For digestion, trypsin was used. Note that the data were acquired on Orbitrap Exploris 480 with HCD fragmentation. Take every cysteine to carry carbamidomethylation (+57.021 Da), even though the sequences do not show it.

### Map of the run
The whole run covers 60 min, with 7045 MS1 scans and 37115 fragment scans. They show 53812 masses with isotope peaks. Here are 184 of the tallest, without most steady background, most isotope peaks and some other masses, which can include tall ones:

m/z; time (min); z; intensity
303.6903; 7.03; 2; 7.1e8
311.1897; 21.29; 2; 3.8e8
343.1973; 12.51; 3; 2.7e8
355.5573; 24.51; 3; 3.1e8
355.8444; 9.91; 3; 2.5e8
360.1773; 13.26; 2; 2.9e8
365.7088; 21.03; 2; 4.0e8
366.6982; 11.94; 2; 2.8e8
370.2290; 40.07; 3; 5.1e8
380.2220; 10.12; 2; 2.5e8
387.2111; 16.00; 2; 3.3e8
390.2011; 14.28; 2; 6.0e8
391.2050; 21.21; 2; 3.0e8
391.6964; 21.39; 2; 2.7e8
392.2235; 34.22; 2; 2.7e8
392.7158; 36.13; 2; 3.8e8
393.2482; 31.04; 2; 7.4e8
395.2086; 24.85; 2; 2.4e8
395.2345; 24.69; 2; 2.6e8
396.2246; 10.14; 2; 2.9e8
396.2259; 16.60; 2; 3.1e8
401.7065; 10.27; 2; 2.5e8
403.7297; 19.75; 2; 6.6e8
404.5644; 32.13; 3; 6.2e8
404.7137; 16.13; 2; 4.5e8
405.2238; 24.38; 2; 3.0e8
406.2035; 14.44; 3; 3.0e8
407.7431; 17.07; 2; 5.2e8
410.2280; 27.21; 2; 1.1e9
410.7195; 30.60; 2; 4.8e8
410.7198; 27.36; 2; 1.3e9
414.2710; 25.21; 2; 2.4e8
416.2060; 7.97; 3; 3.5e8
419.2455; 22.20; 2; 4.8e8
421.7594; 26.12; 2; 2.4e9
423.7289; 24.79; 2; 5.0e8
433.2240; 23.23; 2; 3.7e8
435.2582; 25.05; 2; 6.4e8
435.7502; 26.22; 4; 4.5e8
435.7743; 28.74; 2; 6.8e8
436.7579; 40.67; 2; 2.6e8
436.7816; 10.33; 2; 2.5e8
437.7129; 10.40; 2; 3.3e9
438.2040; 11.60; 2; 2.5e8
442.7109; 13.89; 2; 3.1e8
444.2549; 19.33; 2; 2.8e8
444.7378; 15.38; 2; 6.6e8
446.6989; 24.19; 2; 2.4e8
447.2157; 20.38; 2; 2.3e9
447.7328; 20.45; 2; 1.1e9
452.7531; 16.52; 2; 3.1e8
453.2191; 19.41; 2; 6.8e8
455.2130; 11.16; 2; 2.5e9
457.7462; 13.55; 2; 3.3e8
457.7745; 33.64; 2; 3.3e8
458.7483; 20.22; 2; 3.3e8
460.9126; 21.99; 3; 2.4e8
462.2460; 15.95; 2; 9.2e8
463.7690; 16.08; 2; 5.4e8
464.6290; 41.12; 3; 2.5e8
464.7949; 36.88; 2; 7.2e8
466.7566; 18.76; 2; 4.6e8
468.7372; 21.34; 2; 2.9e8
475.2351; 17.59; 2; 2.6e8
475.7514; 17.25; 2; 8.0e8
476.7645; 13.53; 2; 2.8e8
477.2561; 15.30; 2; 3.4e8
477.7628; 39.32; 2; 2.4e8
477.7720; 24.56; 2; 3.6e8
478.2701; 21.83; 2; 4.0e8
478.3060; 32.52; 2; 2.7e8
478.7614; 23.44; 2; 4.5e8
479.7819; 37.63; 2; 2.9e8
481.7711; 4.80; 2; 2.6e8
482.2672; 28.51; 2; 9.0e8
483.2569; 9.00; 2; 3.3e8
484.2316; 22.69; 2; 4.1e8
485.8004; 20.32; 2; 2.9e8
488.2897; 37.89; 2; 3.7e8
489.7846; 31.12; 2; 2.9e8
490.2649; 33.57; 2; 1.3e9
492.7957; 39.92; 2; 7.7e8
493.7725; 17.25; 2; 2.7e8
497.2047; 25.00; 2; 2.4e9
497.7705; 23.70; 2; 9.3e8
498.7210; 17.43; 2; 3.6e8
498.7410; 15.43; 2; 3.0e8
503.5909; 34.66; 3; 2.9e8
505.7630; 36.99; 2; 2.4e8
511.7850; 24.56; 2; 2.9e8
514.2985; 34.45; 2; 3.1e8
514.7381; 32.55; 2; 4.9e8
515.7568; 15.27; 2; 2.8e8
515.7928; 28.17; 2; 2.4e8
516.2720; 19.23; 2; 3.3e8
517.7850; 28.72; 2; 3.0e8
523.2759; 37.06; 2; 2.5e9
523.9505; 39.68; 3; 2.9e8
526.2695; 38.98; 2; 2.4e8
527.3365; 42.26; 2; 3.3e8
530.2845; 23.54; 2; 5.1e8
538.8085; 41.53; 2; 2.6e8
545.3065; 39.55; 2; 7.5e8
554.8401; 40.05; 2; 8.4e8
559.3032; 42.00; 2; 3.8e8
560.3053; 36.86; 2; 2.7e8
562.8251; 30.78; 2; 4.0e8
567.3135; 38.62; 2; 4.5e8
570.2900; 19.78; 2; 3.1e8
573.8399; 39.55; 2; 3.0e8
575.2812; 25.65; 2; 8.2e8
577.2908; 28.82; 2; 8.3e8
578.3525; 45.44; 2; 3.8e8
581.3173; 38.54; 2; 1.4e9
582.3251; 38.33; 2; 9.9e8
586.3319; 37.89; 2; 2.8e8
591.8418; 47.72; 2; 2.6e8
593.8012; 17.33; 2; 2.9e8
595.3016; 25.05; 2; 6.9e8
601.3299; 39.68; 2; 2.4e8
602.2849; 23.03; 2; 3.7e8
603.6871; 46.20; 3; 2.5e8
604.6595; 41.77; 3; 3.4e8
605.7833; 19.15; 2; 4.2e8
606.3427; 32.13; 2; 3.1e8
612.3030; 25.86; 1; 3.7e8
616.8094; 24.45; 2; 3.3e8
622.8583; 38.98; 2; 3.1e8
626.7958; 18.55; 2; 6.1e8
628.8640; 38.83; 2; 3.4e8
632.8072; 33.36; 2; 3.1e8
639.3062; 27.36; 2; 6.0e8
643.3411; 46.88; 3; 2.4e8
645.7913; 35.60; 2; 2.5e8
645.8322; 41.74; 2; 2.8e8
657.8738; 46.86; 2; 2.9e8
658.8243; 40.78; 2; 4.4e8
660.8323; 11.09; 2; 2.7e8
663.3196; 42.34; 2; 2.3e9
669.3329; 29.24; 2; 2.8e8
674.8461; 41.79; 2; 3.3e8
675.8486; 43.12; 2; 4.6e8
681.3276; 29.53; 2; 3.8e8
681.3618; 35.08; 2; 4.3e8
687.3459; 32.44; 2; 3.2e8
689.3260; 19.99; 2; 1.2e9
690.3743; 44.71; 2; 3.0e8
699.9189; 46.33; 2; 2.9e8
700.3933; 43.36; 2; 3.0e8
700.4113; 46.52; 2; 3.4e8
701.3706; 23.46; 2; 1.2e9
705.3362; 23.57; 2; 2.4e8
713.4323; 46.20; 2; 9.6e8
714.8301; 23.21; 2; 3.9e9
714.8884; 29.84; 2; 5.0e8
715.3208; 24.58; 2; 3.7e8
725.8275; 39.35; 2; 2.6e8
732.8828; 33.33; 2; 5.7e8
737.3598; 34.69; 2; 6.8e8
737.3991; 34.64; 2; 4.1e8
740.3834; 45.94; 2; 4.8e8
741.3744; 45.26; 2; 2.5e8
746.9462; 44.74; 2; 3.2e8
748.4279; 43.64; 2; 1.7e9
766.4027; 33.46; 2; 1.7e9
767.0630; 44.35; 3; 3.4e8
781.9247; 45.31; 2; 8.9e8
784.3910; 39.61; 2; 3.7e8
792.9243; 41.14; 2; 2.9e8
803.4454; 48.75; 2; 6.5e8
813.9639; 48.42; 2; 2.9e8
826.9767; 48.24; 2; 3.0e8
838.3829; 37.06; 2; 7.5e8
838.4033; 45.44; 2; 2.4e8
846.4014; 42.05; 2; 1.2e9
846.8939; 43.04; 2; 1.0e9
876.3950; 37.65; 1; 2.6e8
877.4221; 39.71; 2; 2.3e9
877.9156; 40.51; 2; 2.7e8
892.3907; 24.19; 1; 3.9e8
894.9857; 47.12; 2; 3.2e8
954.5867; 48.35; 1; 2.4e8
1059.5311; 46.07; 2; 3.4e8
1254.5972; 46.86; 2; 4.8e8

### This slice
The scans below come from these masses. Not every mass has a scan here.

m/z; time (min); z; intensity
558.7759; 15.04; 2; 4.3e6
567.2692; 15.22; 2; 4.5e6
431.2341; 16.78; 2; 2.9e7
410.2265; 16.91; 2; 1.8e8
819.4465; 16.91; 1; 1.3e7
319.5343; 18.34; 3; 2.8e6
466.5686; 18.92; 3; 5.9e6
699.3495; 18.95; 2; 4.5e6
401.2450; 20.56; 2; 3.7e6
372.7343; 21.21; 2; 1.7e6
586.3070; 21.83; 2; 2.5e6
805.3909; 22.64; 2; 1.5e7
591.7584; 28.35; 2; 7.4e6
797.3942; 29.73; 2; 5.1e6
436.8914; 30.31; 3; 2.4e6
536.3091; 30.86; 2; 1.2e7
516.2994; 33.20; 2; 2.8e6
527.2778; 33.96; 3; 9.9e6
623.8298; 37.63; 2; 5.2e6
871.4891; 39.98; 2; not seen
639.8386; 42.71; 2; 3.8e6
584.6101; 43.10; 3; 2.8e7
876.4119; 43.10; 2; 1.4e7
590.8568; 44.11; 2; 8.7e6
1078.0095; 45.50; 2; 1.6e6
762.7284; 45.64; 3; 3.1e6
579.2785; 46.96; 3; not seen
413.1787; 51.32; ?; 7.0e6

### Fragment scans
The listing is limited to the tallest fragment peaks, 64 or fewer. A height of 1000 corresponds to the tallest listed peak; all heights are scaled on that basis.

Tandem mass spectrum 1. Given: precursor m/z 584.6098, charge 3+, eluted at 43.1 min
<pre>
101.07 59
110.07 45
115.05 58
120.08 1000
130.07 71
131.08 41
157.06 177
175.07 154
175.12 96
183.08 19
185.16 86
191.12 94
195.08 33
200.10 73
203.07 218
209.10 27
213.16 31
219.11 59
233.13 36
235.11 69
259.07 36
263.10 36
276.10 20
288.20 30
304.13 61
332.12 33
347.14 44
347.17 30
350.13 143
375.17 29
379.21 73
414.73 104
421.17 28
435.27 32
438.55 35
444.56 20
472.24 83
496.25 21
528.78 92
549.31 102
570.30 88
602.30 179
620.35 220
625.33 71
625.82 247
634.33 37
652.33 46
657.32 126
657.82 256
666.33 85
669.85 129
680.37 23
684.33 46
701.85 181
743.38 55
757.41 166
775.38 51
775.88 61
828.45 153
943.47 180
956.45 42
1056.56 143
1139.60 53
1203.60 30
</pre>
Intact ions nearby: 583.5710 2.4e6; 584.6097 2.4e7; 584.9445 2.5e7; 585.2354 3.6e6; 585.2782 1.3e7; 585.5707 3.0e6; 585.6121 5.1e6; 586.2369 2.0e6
Plausible peptides:
#1 SDFAQM(+15.99)LDAHANFLR	99%
Peak assignments: 120.08 imm F, 657.82 y11-NH3^2, 620.35 y5, 203.07 b2, 701.85 y12^2, 943.47 y8, 602.30 y10^2, 757.41 y6, 175.07 a2, 828.45 y7, 350.13 b3, 1056.56 y9, 669.85 y12-CH4SO^2, 657.32 y11-H2O^2, 414.73 y7^2, 549.31 y4, 175.12 y1, 191.12 int. FA-CO, 528.78 y9^2, 570.30 y10-CH4SO^2, 666.33 y11^2, 472.24 y8^2, 379.21 y6^2, 200.10 int. AQ, 235.11 int. DF-CO, 775.88 y13^2 isotope, 219.11 int. FA, 101.07 imm Q, 743.38 y13-CH4SO^2, 1139.60 y10-CH4SO, 775.38 y13^2, 110.07 imm H, 347.14 int. AQM(+15.99), 634.33 y11-CH4SO^2, 263.10 int. DF, 332.12 b3-H2O, 435.27 y3, 288.20 y2, 1203.60 y10, 421.17 b4, 209.10 int. AH, 276.10 int. QM(+15.99)

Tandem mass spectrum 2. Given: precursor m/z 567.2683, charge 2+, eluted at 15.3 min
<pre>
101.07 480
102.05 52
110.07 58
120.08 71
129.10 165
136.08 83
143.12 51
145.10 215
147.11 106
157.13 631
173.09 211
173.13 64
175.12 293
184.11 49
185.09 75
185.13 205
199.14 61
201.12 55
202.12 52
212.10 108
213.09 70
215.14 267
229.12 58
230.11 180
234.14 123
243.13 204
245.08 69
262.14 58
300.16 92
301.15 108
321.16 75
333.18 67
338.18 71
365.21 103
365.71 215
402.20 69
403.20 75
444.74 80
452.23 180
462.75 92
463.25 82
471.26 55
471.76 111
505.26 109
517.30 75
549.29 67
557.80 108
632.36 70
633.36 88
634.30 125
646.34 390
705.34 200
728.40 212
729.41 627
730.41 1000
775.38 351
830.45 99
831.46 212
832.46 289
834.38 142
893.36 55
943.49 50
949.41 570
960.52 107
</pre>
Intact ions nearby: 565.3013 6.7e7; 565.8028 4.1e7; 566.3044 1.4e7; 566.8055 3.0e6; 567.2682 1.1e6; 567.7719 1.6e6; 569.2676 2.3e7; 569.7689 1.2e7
Plausible peptides:
#1 ALDEAEGSVDK	99%
Peak assignments: 157.13 a2, 949.41 y9, 185.13 b2, 705.34 y7, 129.10 y1-H2O, 834.38 y8, 634.30 y6, 505.26 y5, 147.11 y1, 300.16 b3, 262.14 y2, 102.05 imm E

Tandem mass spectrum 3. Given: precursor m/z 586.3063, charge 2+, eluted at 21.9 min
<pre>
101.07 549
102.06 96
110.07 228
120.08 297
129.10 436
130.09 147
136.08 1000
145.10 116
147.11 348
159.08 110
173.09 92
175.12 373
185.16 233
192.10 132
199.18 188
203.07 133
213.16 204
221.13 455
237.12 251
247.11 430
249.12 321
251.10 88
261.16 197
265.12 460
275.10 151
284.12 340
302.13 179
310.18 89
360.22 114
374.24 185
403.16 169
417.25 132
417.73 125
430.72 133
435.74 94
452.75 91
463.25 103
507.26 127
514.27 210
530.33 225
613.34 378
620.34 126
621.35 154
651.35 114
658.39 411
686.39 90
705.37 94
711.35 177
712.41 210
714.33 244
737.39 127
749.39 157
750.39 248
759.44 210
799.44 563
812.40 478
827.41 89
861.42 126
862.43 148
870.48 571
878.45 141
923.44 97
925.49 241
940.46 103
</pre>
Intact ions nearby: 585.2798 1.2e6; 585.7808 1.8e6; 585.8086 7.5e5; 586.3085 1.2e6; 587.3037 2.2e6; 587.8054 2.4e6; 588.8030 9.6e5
Plausible peptides:
#1 DSVASVVTTHR	99%
Peak assignments: 870.48 y8, 799.44 y7, 613.34 y5, 175.12 y1, 284.12 b3-H2O, 110.07 imm H, 514.27 y4, 712.41 y6, 302.13 b3, 203.07 b2, 435.74 y8^2

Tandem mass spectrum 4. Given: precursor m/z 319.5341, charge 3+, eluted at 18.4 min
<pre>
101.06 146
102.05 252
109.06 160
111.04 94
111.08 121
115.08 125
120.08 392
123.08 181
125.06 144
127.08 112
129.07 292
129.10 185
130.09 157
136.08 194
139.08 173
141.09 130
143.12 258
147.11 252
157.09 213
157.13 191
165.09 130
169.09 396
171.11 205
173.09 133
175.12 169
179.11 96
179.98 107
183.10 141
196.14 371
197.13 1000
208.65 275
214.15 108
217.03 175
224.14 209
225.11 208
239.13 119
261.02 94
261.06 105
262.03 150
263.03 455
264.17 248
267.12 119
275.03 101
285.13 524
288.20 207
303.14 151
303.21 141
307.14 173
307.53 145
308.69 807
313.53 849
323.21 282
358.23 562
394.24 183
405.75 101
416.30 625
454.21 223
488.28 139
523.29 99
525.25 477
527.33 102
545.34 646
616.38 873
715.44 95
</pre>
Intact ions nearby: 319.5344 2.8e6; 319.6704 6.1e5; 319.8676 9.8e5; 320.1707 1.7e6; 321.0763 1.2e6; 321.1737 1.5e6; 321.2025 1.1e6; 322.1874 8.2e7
Plausible peptides:
#1 QIVAELRK	99%
Peak assignments: 616.38 y5, 313.53 prec-H2O^3, 308.69 y5^2, 545.34 y4, 416.30 y3, 358.23 y6^2, 323.21 b3-H2O, 208.65 y3^2, 143.12 int. VA-CO, 147.11 y1, 102.05 imm E, 264.17 y4-H2O^2, 224.14 b2-H2O, 171.11 int. VA, 129.10 y1-H2O, 394.24 b4-H2O, 130.09 y1-NH3, 303.21 y2, 214.15 a2, 527.33 y4-H2O, 405.75 b7^2, 523.29 b5-H2O, 715.44 y6

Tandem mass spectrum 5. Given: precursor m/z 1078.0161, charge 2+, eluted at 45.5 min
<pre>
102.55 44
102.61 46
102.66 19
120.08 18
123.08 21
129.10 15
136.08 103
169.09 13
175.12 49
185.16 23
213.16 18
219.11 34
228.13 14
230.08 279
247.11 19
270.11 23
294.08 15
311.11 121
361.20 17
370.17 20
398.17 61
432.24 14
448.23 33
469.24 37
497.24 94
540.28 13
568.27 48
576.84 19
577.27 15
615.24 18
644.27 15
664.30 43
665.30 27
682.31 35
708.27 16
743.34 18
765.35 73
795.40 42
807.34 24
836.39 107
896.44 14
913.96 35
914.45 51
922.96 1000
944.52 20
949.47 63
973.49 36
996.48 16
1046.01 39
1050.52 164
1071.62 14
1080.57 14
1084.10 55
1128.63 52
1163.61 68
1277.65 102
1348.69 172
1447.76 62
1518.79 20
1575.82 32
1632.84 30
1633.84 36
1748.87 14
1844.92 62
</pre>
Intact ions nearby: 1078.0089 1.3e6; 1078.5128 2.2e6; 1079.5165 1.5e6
Plausible peptides:
#1 YM(+15.99)PN(+0.98)GGAVANITLATSESWR	85%
Peak assignments: 922.96 y18^2, 1348.69 y12, 1050.52 y9, 311.11 b2, 836.39 y7, 136.08 imm Y, 1277.65 y11, 497.24 int. PN(+0.98)GGAV, 765.35 y6, 1163.61 y10, 949.47 y8, 1844.92 y18, 1447.76 y13, 398.17 int. PN(+0.98)GGA, 914.45 y18-NH3^2, 175.12 y1, 664.30 y5, 1046.01 prec-CH4SO^2, 1633.84 y16 isotope, 913.96 y18-H2O^2, 448.23 y3, 1575.82 y15, 1632.84 y16, 807.34 b8, 270.11 int. PN(+0.98)G, 1518.79 y14, 247.11 b2-CH4SO, 743.34 b8-CH4SO, 361.20 y2, 996.48 y19^2, 708.27 b7, 577.27 y4, 644.27 b7-CH4SO, 228.13 int. NI

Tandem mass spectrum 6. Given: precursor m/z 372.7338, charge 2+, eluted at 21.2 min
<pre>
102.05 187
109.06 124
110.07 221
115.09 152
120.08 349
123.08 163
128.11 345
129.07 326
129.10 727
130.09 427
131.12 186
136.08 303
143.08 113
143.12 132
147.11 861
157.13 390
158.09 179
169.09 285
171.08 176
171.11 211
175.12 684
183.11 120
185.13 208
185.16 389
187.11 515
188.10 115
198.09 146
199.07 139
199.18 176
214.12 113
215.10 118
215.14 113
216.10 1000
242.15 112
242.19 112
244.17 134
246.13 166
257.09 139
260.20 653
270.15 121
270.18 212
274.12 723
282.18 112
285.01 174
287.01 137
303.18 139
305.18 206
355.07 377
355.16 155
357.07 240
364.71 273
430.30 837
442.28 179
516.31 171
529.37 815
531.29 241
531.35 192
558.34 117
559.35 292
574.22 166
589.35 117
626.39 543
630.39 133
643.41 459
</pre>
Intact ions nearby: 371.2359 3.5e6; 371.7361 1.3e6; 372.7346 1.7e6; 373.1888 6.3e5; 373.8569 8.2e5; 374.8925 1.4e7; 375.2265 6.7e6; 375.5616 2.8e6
Plausible peptides:
#1 TNVGILK	90%
Peak assignments: 216.10 b2, 147.11 y1, 430.30 y4, 529.37 y5, 129.10 y1-H2O, 260.20 y2, 626.39 y6-NH3, 643.41 y6, 130.09 y1-NH3, 270.18 int. VGI, 355.16 b4-NH3, 198.09 b2-H2O, 199.07 b2-NH3, 188.10 a2, 242.19 y2-H2O

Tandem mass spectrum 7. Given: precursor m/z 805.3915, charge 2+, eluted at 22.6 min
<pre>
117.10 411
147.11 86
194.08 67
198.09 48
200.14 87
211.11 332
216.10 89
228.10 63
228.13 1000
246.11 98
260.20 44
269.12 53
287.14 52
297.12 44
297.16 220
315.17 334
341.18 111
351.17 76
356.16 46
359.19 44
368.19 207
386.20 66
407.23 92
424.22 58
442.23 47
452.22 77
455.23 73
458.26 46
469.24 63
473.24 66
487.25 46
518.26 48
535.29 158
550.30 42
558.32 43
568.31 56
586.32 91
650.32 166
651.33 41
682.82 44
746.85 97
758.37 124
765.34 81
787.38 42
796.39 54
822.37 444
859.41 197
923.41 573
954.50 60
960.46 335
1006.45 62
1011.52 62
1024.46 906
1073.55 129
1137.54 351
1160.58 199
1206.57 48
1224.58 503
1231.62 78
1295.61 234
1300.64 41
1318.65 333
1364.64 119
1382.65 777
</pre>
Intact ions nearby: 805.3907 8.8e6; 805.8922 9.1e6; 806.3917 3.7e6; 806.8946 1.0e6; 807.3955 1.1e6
Plausible peptides:
#1 VQSASLTTGDDQM(+15.99)IK	99%
Peak assignments: 228.13 b2, 1024.46 y9, 1382.65 y13, 923.41 y8, 1224.58 y11, 822.37 y7, 1137.54 y10, 960.46 b10, 315.17 b3, 1318.65 y13-CH4SO, 211.11 b2-NH3, 1295.61 y12, 297.16 b3-H2O, 368.19 b4-H2O, 1160.58 y11-CH4SO, 859.41 y8-CH4SO, 650.32 y5, 535.29 y4, 1073.55 y10-CH4SO, 758.37 y7-CH4SO, 1364.64 y13-H2O, 246.11 int. SAS, 746.85 y14-H2O^2, 407.23 y3, 586.32 b6, 216.10 int. QS, 200.14 a2, 147.11 y1, 765.34 y6, 1231.62 y12-CH4SO, 455.23 b5-H2O, 473.24 b5, 386.20 b4, 228.10 int. SAS-H2O, 1006.45 y9-H2O, 568.31 b6-H2O, 796.39 prec-H2O^2, 269.12 int. QSA-H2O, 287.14 int. QSA, 198.09 int. QS-H2O, 518.26 y4-NH3, 1206.57 y11-H2O, 682.82 y13-H2O^2, 359.19 int. SASL, 260.20 y2, 558.32 a6

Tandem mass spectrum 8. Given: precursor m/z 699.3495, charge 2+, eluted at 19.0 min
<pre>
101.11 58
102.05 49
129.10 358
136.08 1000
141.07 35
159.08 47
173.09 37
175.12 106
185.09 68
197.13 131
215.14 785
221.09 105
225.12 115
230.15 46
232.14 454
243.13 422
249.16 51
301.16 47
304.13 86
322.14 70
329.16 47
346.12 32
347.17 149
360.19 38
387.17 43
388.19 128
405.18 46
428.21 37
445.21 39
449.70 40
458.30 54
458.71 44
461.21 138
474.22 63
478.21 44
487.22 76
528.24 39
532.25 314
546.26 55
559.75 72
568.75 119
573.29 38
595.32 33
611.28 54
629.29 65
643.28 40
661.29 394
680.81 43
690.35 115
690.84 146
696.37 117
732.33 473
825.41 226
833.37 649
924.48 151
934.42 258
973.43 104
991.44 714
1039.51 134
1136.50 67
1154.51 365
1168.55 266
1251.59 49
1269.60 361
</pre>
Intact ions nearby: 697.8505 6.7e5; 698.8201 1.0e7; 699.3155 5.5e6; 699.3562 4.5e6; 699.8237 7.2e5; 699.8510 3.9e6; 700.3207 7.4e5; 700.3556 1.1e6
Plausible peptides:
#1 KTEDVETSVYAR	99%
Peak assignments: 136.08 imm Y, 1269.60 y11, 1168.55 y10, 825.41 y7, 924.48 y8, 690.84 prec-NH3^2, 1039.51 y9, 696.37 y6, 690.35 prec-H2O^2, 175.12 y1, 474.22 b4, 101.11 a1, 102.05 imm E, 1251.59 y11-H2O, 230.15 b2, 573.29 b5, 595.32 y5, 346.12 int. TED

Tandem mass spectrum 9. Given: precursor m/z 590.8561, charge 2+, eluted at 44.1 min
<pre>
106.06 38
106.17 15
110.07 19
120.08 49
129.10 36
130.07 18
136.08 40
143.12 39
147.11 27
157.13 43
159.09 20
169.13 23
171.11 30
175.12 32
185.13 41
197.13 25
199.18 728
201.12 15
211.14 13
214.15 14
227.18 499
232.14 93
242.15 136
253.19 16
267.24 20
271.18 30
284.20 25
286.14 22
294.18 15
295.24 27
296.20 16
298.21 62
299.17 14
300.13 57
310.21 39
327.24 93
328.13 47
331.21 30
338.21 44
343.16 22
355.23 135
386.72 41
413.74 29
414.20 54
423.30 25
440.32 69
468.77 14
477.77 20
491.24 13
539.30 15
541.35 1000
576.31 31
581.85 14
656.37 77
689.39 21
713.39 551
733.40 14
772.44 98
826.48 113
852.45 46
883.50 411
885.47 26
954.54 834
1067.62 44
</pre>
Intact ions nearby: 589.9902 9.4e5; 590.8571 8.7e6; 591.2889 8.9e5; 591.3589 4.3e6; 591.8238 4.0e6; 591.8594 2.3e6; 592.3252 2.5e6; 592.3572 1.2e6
Plausible peptides:
#1 LGAGDLLLVPGR	60%
Peak assignments: 541.35 y5, 242.15 b3, 232.14 y2, 414.20 b5, 1067.62 y11, 143.12 a2, 310.21 int. LVP, 175.12 y1, 271.18 a4, 171.11 b2, 423.30 int. LLVP, 286.14 int. GDL, 581.85 prec-H2O^2, 299.17 b4, 214.15 a3

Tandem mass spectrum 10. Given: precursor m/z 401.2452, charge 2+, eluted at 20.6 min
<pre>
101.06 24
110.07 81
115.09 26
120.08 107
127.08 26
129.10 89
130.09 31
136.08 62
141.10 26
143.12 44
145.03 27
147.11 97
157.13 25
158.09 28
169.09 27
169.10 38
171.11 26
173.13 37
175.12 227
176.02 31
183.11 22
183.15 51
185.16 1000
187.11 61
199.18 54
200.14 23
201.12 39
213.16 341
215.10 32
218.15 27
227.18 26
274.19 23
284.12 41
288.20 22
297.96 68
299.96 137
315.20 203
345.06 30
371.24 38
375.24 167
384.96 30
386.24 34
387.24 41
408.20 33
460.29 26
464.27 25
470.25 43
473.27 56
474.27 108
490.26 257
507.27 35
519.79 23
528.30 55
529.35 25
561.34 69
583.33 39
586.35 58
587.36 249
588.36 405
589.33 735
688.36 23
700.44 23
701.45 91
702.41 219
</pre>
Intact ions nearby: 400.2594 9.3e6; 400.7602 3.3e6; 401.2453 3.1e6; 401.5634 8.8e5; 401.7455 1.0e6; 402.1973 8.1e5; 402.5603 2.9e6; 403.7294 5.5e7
Plausible peptides:
#1 VLVDTVR	95%
Peak assignments: 185.16 a2, 589.33 y5, 213.16 b2, 490.26 y4, 175.12 y1, 702.41 y6, 375.24 y3, 187.11 int. VD-CO, 528.30 b5, 201.12 int. TV, 173.13 int. TV-CO, 215.10 int. VD, 158.09 y1-NH3, 274.19 y2, 183.11 int. TV-H2O

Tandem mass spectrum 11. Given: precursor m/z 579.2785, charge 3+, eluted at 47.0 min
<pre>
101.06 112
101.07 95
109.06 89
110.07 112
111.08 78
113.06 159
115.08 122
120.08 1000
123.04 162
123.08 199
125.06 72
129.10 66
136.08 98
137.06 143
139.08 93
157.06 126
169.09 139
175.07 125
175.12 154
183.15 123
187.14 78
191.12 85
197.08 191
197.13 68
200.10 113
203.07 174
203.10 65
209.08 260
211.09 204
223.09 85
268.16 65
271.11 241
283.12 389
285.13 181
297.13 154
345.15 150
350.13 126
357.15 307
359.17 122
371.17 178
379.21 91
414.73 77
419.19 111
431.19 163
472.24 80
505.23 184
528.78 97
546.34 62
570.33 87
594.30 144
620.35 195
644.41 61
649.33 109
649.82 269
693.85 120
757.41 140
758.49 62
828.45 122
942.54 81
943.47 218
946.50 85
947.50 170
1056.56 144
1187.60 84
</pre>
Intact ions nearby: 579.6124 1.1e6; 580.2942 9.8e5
Against scan 1, this peptide measures about 15.99 Da lighter. The peaks in common include scan 1's y6, y6^2, y7, y7^2, y8, y8^2, y9 and y9^2. Shifted by that mass, divided by the ion's charge: that scan's y10 to 1187.60, y10^2 to 594.30, y12^2 to 693.85.
Plausible peptides:
#1 SDFAQMLDAHANFLR	99%
Peak assignments: 120.08 imm F, 649.82 y11-NH3^2, 943.47 y8, 620.35 y5, 203.07 b2, 175.12 y1, 1056.56 y9, 594.30 y10^2, 757.41 y6, 350.13 b3, 175.07 a2, 828.45 y7, 693.85 y12^2, 110.07 imm H, 649.33 y11-H2O^2, 528.78 y9^2, 101.07 imm Q, 379.21 y6^2, 1187.60 y10, 472.24 y8^2, 414.73 y7^2

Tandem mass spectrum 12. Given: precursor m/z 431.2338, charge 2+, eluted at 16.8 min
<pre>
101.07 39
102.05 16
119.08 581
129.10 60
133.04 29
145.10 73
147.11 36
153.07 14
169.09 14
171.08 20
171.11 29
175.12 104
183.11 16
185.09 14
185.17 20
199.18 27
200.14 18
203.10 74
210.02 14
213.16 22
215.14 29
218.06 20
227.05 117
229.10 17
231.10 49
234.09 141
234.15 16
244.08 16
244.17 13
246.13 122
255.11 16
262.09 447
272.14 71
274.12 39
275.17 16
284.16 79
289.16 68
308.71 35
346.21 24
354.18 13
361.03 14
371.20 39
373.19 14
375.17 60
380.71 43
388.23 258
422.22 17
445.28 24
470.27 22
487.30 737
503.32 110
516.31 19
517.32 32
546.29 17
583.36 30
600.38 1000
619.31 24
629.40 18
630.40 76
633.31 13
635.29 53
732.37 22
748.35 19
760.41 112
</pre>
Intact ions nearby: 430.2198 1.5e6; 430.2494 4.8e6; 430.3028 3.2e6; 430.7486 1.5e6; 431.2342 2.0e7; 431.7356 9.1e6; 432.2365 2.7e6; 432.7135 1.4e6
Plausible peptides:
#1 TCIVVNR	99%
Peak assignments: 600.38 y5, 487.30 y4, 262.09 b2, 388.23 y3, 234.09 a2, 246.13 int. CI-CO, 760.41 y6, 175.12 y1, 272.14 y2-NH3, 289.16 y2, 375.17 b3, 380.71 y6^2, 274.12 int. CI, 371.20 y3-NH3, 583.36 y5-NH3, 133.04 imm C(cam), 213.16 int. IV, 470.27 y4-NH3, 185.17 int. IV-CO, 422.22 prec-H2O^2, 244.08 b2-H2O, 373.19 int. CIV

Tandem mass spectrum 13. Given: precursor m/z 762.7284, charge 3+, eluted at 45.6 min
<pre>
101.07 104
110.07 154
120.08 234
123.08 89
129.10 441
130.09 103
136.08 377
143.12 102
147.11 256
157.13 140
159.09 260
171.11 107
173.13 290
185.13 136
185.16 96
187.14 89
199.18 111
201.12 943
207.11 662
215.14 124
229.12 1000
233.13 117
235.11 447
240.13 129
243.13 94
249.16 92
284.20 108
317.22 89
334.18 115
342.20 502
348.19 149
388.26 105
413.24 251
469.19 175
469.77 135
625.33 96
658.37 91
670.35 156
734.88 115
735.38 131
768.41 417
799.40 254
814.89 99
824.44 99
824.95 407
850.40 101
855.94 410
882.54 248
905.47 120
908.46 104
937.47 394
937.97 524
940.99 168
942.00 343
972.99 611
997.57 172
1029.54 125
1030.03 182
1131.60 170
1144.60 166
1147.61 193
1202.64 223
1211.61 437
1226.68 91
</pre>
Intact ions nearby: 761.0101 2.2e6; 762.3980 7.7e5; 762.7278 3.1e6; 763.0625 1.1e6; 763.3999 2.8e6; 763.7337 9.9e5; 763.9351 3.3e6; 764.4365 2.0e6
Plausible peptides:
#1 DLIAYLEEKPEM(+15.99)AEHLAAVK	99%
Peak assignments: 229.12 b2, 201.12 a2, 207.11 int. AY-CO, 972.99 y17^2, 937.97 y16^2 isotope, 342.20 b3, 235.11 int. AY, 129.10 y1-H2O, 1211.61 y11, 855.94 y15^2, 937.47 y16^2, 136.08 imm Y, 147.11 y1, 799.40 y14^2, 413.24 b4, 1147.61 y11-CH4SO, 1030.03 y18^2 isotope, 940.99 y17-CH4SO^2, 670.35 y12^2, 110.07 imm H, 348.19 int. IAY, 157.13 int. IA-CO, 185.13 int. IA, 735.38 y13^2 isotope, 1029.54 y18^2, 215.14 int. LE-CO, 905.47 y16-CH4SO^2, 734.88 y13^2, 171.11 int. AV, 388.26 y4, 130.09 y1-NH3, 143.12 int. AV-CO, 243.13 int. LE, 317.22 y3

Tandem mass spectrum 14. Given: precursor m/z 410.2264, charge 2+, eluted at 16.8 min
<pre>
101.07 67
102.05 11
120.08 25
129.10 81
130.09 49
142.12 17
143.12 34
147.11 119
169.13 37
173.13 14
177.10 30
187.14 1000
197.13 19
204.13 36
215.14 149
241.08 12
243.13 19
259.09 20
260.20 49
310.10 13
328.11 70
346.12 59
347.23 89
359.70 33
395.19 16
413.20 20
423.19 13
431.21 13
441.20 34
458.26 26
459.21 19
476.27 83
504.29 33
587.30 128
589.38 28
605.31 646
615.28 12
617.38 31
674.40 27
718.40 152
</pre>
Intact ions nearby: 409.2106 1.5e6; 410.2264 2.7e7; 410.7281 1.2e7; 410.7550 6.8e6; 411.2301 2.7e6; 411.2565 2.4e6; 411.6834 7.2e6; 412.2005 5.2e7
Plausible peptides:
#1 TLEESIK	99%
Peak assignments: 187.14 a2, 605.31 y5, 718.40 y6, 215.14 b2, 587.30 y5-H2O, 147.11 y1, 347.23 y3, 476.27 y4, 129.10 y1-H2O, 328.11 int. EES-H2O, 346.12 int. EES, 130.09 y1-NH3, 260.20 y2, 359.70 y6^2, 458.26 y4-H2O, 259.09 int. EE, 243.13 int. LE, 459.21 int. LEES, 197.13 b2-H2O, 241.08 int. EE-H2O, 102.05 imm E

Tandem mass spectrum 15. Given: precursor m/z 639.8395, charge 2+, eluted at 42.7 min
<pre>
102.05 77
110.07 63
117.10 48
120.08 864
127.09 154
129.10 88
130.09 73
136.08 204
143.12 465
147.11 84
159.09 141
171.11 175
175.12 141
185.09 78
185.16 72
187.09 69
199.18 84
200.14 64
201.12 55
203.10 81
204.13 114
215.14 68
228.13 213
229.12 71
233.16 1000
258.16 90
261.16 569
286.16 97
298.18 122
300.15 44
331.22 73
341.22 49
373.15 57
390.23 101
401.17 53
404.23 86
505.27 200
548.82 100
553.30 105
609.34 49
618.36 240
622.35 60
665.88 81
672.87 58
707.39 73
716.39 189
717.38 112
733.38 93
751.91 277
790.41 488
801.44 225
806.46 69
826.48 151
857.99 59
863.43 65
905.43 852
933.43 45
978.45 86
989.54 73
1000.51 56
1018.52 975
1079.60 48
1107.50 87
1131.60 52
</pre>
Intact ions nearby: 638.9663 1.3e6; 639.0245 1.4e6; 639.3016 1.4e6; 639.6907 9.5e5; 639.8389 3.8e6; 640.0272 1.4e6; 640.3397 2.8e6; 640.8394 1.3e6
Plausible peptides:
#1 FLLDGDLTTAGR	99%
Peak assignments: 233.16 a2, 1018.52 y10, 120.08 imm F, 905.43 y9, 261.16 b2, 790.41 y8, 618.36 y6, 505.27 y5, 175.12 y1, 733.38 y7, 404.23 y4, 203.10 int. TT, 185.09 int. TT-H2O, 229.12 int. LD, 215.14 int. LT, 1000.51 y10-H2O, 201.12 int. LD-CO, 401.17 int. LDGD, 1131.60 y11

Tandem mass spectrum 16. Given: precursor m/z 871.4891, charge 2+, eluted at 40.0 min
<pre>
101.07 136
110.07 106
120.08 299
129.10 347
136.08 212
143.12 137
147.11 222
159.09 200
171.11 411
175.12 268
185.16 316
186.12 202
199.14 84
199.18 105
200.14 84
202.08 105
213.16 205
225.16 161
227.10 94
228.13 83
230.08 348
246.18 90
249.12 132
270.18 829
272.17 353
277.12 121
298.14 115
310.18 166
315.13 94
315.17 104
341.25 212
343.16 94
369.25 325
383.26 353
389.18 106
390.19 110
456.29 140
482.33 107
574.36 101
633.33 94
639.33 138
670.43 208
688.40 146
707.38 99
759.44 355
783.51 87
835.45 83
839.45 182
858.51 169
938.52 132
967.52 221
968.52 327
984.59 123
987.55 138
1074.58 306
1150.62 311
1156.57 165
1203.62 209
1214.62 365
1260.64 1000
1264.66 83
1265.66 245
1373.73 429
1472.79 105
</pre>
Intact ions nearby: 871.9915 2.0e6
Plausible peptides:
#1 VAVVLGESEVANGTAVVK	99%
Peak assignments: 1260.64 y13, 270.18 b3, 1373.73 y14, 171.11 b2, 759.44 y8, 383.26 int. AVVL, 129.10 y1-H2O, 369.25 b4, 185.16 int. VL-CO, 1150.62 b12-H2O, 1074.58 y11, 147.11 y1, 341.25 a4, 1203.62 y12, 213.16 int. VL, 858.51 y9, 688.40 y7, 987.55 y10, 143.12 a2, 482.33 b5, 1472.79 y15, 574.36 y6, 246.18 y2, 199.14 int. VV

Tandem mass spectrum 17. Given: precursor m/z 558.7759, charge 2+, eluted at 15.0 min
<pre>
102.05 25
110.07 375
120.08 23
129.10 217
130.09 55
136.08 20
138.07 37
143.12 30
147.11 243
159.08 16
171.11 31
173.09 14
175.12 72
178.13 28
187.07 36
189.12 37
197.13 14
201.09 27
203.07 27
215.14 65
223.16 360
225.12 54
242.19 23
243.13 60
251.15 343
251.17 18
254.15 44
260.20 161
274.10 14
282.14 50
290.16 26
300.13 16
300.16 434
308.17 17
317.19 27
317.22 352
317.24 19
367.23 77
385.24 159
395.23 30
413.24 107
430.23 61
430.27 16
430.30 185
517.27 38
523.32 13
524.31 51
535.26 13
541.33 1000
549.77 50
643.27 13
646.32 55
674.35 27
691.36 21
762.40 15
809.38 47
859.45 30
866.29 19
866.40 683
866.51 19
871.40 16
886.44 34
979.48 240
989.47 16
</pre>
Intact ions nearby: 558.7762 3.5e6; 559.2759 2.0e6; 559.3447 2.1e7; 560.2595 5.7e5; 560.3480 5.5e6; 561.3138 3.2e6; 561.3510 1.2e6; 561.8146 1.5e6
Plausible peptides: none found

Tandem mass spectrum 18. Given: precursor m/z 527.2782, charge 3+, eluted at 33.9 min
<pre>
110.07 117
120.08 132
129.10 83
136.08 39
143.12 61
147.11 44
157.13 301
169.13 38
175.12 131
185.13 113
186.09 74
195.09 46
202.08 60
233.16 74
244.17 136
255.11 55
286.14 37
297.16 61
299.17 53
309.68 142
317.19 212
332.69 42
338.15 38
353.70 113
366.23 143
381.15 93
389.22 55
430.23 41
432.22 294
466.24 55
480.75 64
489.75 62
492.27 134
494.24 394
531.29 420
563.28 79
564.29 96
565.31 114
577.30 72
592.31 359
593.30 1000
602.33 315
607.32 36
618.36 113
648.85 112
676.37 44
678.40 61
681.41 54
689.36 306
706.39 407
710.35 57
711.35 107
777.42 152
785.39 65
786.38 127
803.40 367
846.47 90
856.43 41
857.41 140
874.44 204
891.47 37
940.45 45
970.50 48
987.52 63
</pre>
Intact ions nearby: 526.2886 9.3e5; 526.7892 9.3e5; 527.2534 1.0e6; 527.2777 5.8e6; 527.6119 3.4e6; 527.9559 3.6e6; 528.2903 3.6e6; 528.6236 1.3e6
Plausible peptides: no confident match

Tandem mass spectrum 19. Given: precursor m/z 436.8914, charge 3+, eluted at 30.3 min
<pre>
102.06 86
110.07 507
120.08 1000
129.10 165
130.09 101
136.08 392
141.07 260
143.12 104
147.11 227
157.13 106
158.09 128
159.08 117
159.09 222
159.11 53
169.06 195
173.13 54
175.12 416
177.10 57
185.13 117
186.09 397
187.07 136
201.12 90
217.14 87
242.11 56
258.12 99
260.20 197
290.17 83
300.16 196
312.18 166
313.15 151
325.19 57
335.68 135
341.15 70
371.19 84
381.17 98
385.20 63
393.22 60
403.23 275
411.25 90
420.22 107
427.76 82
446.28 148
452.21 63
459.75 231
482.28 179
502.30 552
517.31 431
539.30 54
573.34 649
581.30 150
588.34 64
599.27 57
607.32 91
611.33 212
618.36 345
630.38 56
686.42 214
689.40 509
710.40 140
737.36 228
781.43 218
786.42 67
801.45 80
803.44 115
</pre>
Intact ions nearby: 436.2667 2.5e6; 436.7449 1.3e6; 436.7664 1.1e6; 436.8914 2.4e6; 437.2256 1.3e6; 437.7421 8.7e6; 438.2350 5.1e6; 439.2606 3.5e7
Plausible peptides:
#1 FGWHAVEAVHR	99%
Peak assignments: 120.08 imm F, 110.07 imm H, 175.12 y1, 459.75 y8^2, 159.09 imm W, 781.43 y7, 611.33 y5, 300.16 int. AVE, 482.28 y4, 312.18 y2, 581.30 y10^2, 710.40 y6, 158.09 y1-NH3, 381.17 int. GWH, 411.25 y3, 102.06 imm E, 371.19 int. AVEA, 452.21 int. GWHA, 177.10 a2, 599.27 b5
Likely also present: ANATAWLK, 2+, precursor 437.74. Ions: 147.11 y1, 186.09 b2, 260.20 y2, 446.28 y3, 517.31 y4, 618.36 y5, 689.40 y6, 803.44 y7

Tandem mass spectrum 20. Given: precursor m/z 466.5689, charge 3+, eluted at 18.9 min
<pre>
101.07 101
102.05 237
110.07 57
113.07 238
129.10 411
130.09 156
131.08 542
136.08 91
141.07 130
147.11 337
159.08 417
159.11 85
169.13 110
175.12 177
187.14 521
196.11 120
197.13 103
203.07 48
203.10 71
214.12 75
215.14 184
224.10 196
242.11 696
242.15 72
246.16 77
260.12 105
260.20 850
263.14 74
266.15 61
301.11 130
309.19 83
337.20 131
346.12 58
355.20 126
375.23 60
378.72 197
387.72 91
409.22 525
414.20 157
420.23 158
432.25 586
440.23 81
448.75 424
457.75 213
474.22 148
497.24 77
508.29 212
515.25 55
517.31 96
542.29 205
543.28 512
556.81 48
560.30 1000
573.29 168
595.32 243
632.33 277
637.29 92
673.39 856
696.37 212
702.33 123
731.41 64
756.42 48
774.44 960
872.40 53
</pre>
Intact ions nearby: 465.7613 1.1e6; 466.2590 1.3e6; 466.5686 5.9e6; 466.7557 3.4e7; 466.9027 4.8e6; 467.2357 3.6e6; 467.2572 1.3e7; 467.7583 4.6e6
The same neutral mass as scan 8, at another charge and at about the same time. Recurring here: scan 8's b4, b5, y1, y5 and y6.
Plausible peptides:
#1 KTEDVETSVYAR	90%
Peak assignments: 409.22 y3, 595.32 y5, 102.05 imm E, 696.37 y6, 508.29 y4, 175.12 y1, 573.29 b5, 474.22 b4, 702.33 b6, 136.08 imm Y, 246.16 y2, 872.40 b8-H2O

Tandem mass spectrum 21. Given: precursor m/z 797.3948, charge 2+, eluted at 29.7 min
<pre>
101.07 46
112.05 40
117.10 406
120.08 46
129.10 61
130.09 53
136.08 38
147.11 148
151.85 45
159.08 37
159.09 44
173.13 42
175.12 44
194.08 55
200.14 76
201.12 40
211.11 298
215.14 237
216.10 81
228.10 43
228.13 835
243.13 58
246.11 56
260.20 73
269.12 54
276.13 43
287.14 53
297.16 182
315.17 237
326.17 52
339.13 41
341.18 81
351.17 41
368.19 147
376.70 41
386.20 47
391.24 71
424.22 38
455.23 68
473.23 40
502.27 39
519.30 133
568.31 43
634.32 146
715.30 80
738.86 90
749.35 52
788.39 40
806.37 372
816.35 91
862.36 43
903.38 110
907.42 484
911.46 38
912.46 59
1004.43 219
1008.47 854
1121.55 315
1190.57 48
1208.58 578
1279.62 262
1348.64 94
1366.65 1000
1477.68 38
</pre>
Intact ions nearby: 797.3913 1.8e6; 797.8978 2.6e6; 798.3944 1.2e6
Against scan 7, the neutral mass is about 15.99 Da lighter. The peaks in common include that scan's b2, b3, b4, b5, y1 and y2. Shifted by that mass: that scan's y3 to 391.24, y4 to 519.30, y5 to 634.32, y6 to 749.35, y7 to 806.37.
Plausible peptides:
#1 VQSASLTTGDDQMIK	99%
Peak assignments: 1366.65 y13, 1008.47 y9, 228.13 b2, 1208.58 y11, 907.42 y8, 806.37 y7, 1121.55 y10, 211.11 b2-NH3, 1279.62 y12, 215.14 int. LT, 315.17 b3, 297.16 b3-H2O, 147.11 y1, 368.19 b4-H2O, 634.32 y5, 519.30 y4, 1348.64 y13-H2O, 738.86 y14-H2O^2, 216.10 int. QS, 200.14 a2, 260.20 y2, 391.24 y3, 455.23 b5-H2O, 129.10 y1-H2O, 246.11 int. SAS, 269.12 int. QSA-H2O, 130.09 y1-NH3, 287.14 int. QSA, 749.35 y6, 1190.57 y11-H2O, 386.20 b4, 101.07 imm Q, 228.10 int. SAS-H2O, 568.31 b6-H2O, 173.13 int. SL-CO, 473.23 b5, 788.39 prec-H2O^2, 201.12 int. SL, 502.27 y4-NH3, 1477.68 y14-NH3, 159.08 int. SA

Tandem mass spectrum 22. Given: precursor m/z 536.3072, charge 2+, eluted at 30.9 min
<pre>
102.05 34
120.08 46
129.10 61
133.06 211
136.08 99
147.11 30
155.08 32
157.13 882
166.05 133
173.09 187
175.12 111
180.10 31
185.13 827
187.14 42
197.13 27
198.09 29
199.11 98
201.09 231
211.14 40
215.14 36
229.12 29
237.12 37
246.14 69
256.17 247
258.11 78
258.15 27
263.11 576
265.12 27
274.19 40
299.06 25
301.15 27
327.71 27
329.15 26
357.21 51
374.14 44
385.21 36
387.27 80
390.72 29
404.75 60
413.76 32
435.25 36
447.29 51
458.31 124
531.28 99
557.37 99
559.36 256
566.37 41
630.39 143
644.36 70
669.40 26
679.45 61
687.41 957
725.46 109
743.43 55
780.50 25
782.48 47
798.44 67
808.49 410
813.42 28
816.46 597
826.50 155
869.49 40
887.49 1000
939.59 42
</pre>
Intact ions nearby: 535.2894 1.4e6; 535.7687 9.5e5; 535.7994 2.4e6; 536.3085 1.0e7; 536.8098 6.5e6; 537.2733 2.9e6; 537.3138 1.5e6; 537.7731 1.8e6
Plausible peptides:
#1 ALAEGATALVR	90%
Peak assignments: 887.49 y9, 687.41 y7, 157.13 a2, 185.13 b2, 816.46 y8, 559.36 y5, 256.17 b3, 201.09 int. AE, 173.09 int. AT, 630.39 y6, 458.31 y4, 175.12 y1, 387.27 y3, 258.11 int. AEG, 798.44 b9, 357.21 a4, 274.19 y2, 869.49 y9-H2O, 385.21 b4, 435.25 y9-H2O^2, 102.05 imm E, 155.08 int. AT-H2O, 301.15 int. GATA, 329.15 int. AEGA, 669.40 y7-H2O

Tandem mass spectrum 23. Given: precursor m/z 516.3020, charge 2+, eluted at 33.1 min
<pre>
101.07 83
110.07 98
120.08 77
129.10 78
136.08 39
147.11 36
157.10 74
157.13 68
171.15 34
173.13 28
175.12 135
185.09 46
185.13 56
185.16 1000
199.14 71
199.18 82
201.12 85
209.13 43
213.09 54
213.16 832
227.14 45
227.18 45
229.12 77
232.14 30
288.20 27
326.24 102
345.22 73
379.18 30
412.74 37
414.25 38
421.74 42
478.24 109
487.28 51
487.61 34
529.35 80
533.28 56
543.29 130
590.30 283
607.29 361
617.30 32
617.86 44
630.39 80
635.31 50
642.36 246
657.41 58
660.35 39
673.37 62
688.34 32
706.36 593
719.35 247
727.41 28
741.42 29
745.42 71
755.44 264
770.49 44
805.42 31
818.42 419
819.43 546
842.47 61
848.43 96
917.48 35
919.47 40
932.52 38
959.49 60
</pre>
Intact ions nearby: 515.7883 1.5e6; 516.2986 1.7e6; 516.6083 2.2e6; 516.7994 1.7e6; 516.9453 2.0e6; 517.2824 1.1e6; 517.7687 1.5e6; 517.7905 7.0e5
Plausible peptides:
#1 VLIVEVM(+15.99)GR	90%
Peak assignments: 185.16 a2, 213.16 b2, 706.36 y6, 819.43 y7, 607.29 y5, 755.44 y7-CH4SO, 642.36 y6-CH4SO, 175.12 y1, 543.29 y5-CH4SO, 478.24 y4, 326.24 b3, 201.12 int. VE-CO, 199.18 int. LI-CO, 229.12 int. VE, 227.18 int. LI, 414.25 y4-CH4SO, 932.52 y8, 688.34 y6-H2O, 232.14 y2, 379.18 y3

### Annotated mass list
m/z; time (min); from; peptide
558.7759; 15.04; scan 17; unknown
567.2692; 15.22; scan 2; ALDEAEGSVDK
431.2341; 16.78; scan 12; TCIVVNR
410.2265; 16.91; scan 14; TLEESIK
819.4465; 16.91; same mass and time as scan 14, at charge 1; TLEESIK
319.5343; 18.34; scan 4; QIVAELRK
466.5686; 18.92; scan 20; KTEDVETSVYAR
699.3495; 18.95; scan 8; KTEDVETSVYAR
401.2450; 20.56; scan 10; VLVDTVR
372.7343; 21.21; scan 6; TNVGILK
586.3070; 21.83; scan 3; DSVASVVTTHR
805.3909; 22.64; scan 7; VQSASLTTGDDQM(+15.99)IK
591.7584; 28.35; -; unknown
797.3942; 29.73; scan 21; VQSASLTTGDDQMIK
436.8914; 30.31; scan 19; FGWHAVEAVHR
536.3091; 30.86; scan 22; ALAEGATALVR
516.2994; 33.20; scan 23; VLIVEVM(+15.99)GR
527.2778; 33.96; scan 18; unknown
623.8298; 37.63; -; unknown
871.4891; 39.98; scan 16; VAVVLGESEVANGTAVVK
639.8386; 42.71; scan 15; FLLDGDLTTAGR
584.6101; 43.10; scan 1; SDFAQM(+15.99)LDAHANFLR
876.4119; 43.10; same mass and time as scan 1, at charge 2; SDFAQM(+15.99)LDAHANFLR
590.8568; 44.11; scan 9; LGAGDLLLVPGR (uncertain)
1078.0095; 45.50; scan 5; YM(+15.99)PN(+0.98)GGAVANITLATSESWR
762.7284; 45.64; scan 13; DLIAYLEEKPEM(+15.99)AEHLAAVK
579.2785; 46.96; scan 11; SDFAQMLDAHANFLR
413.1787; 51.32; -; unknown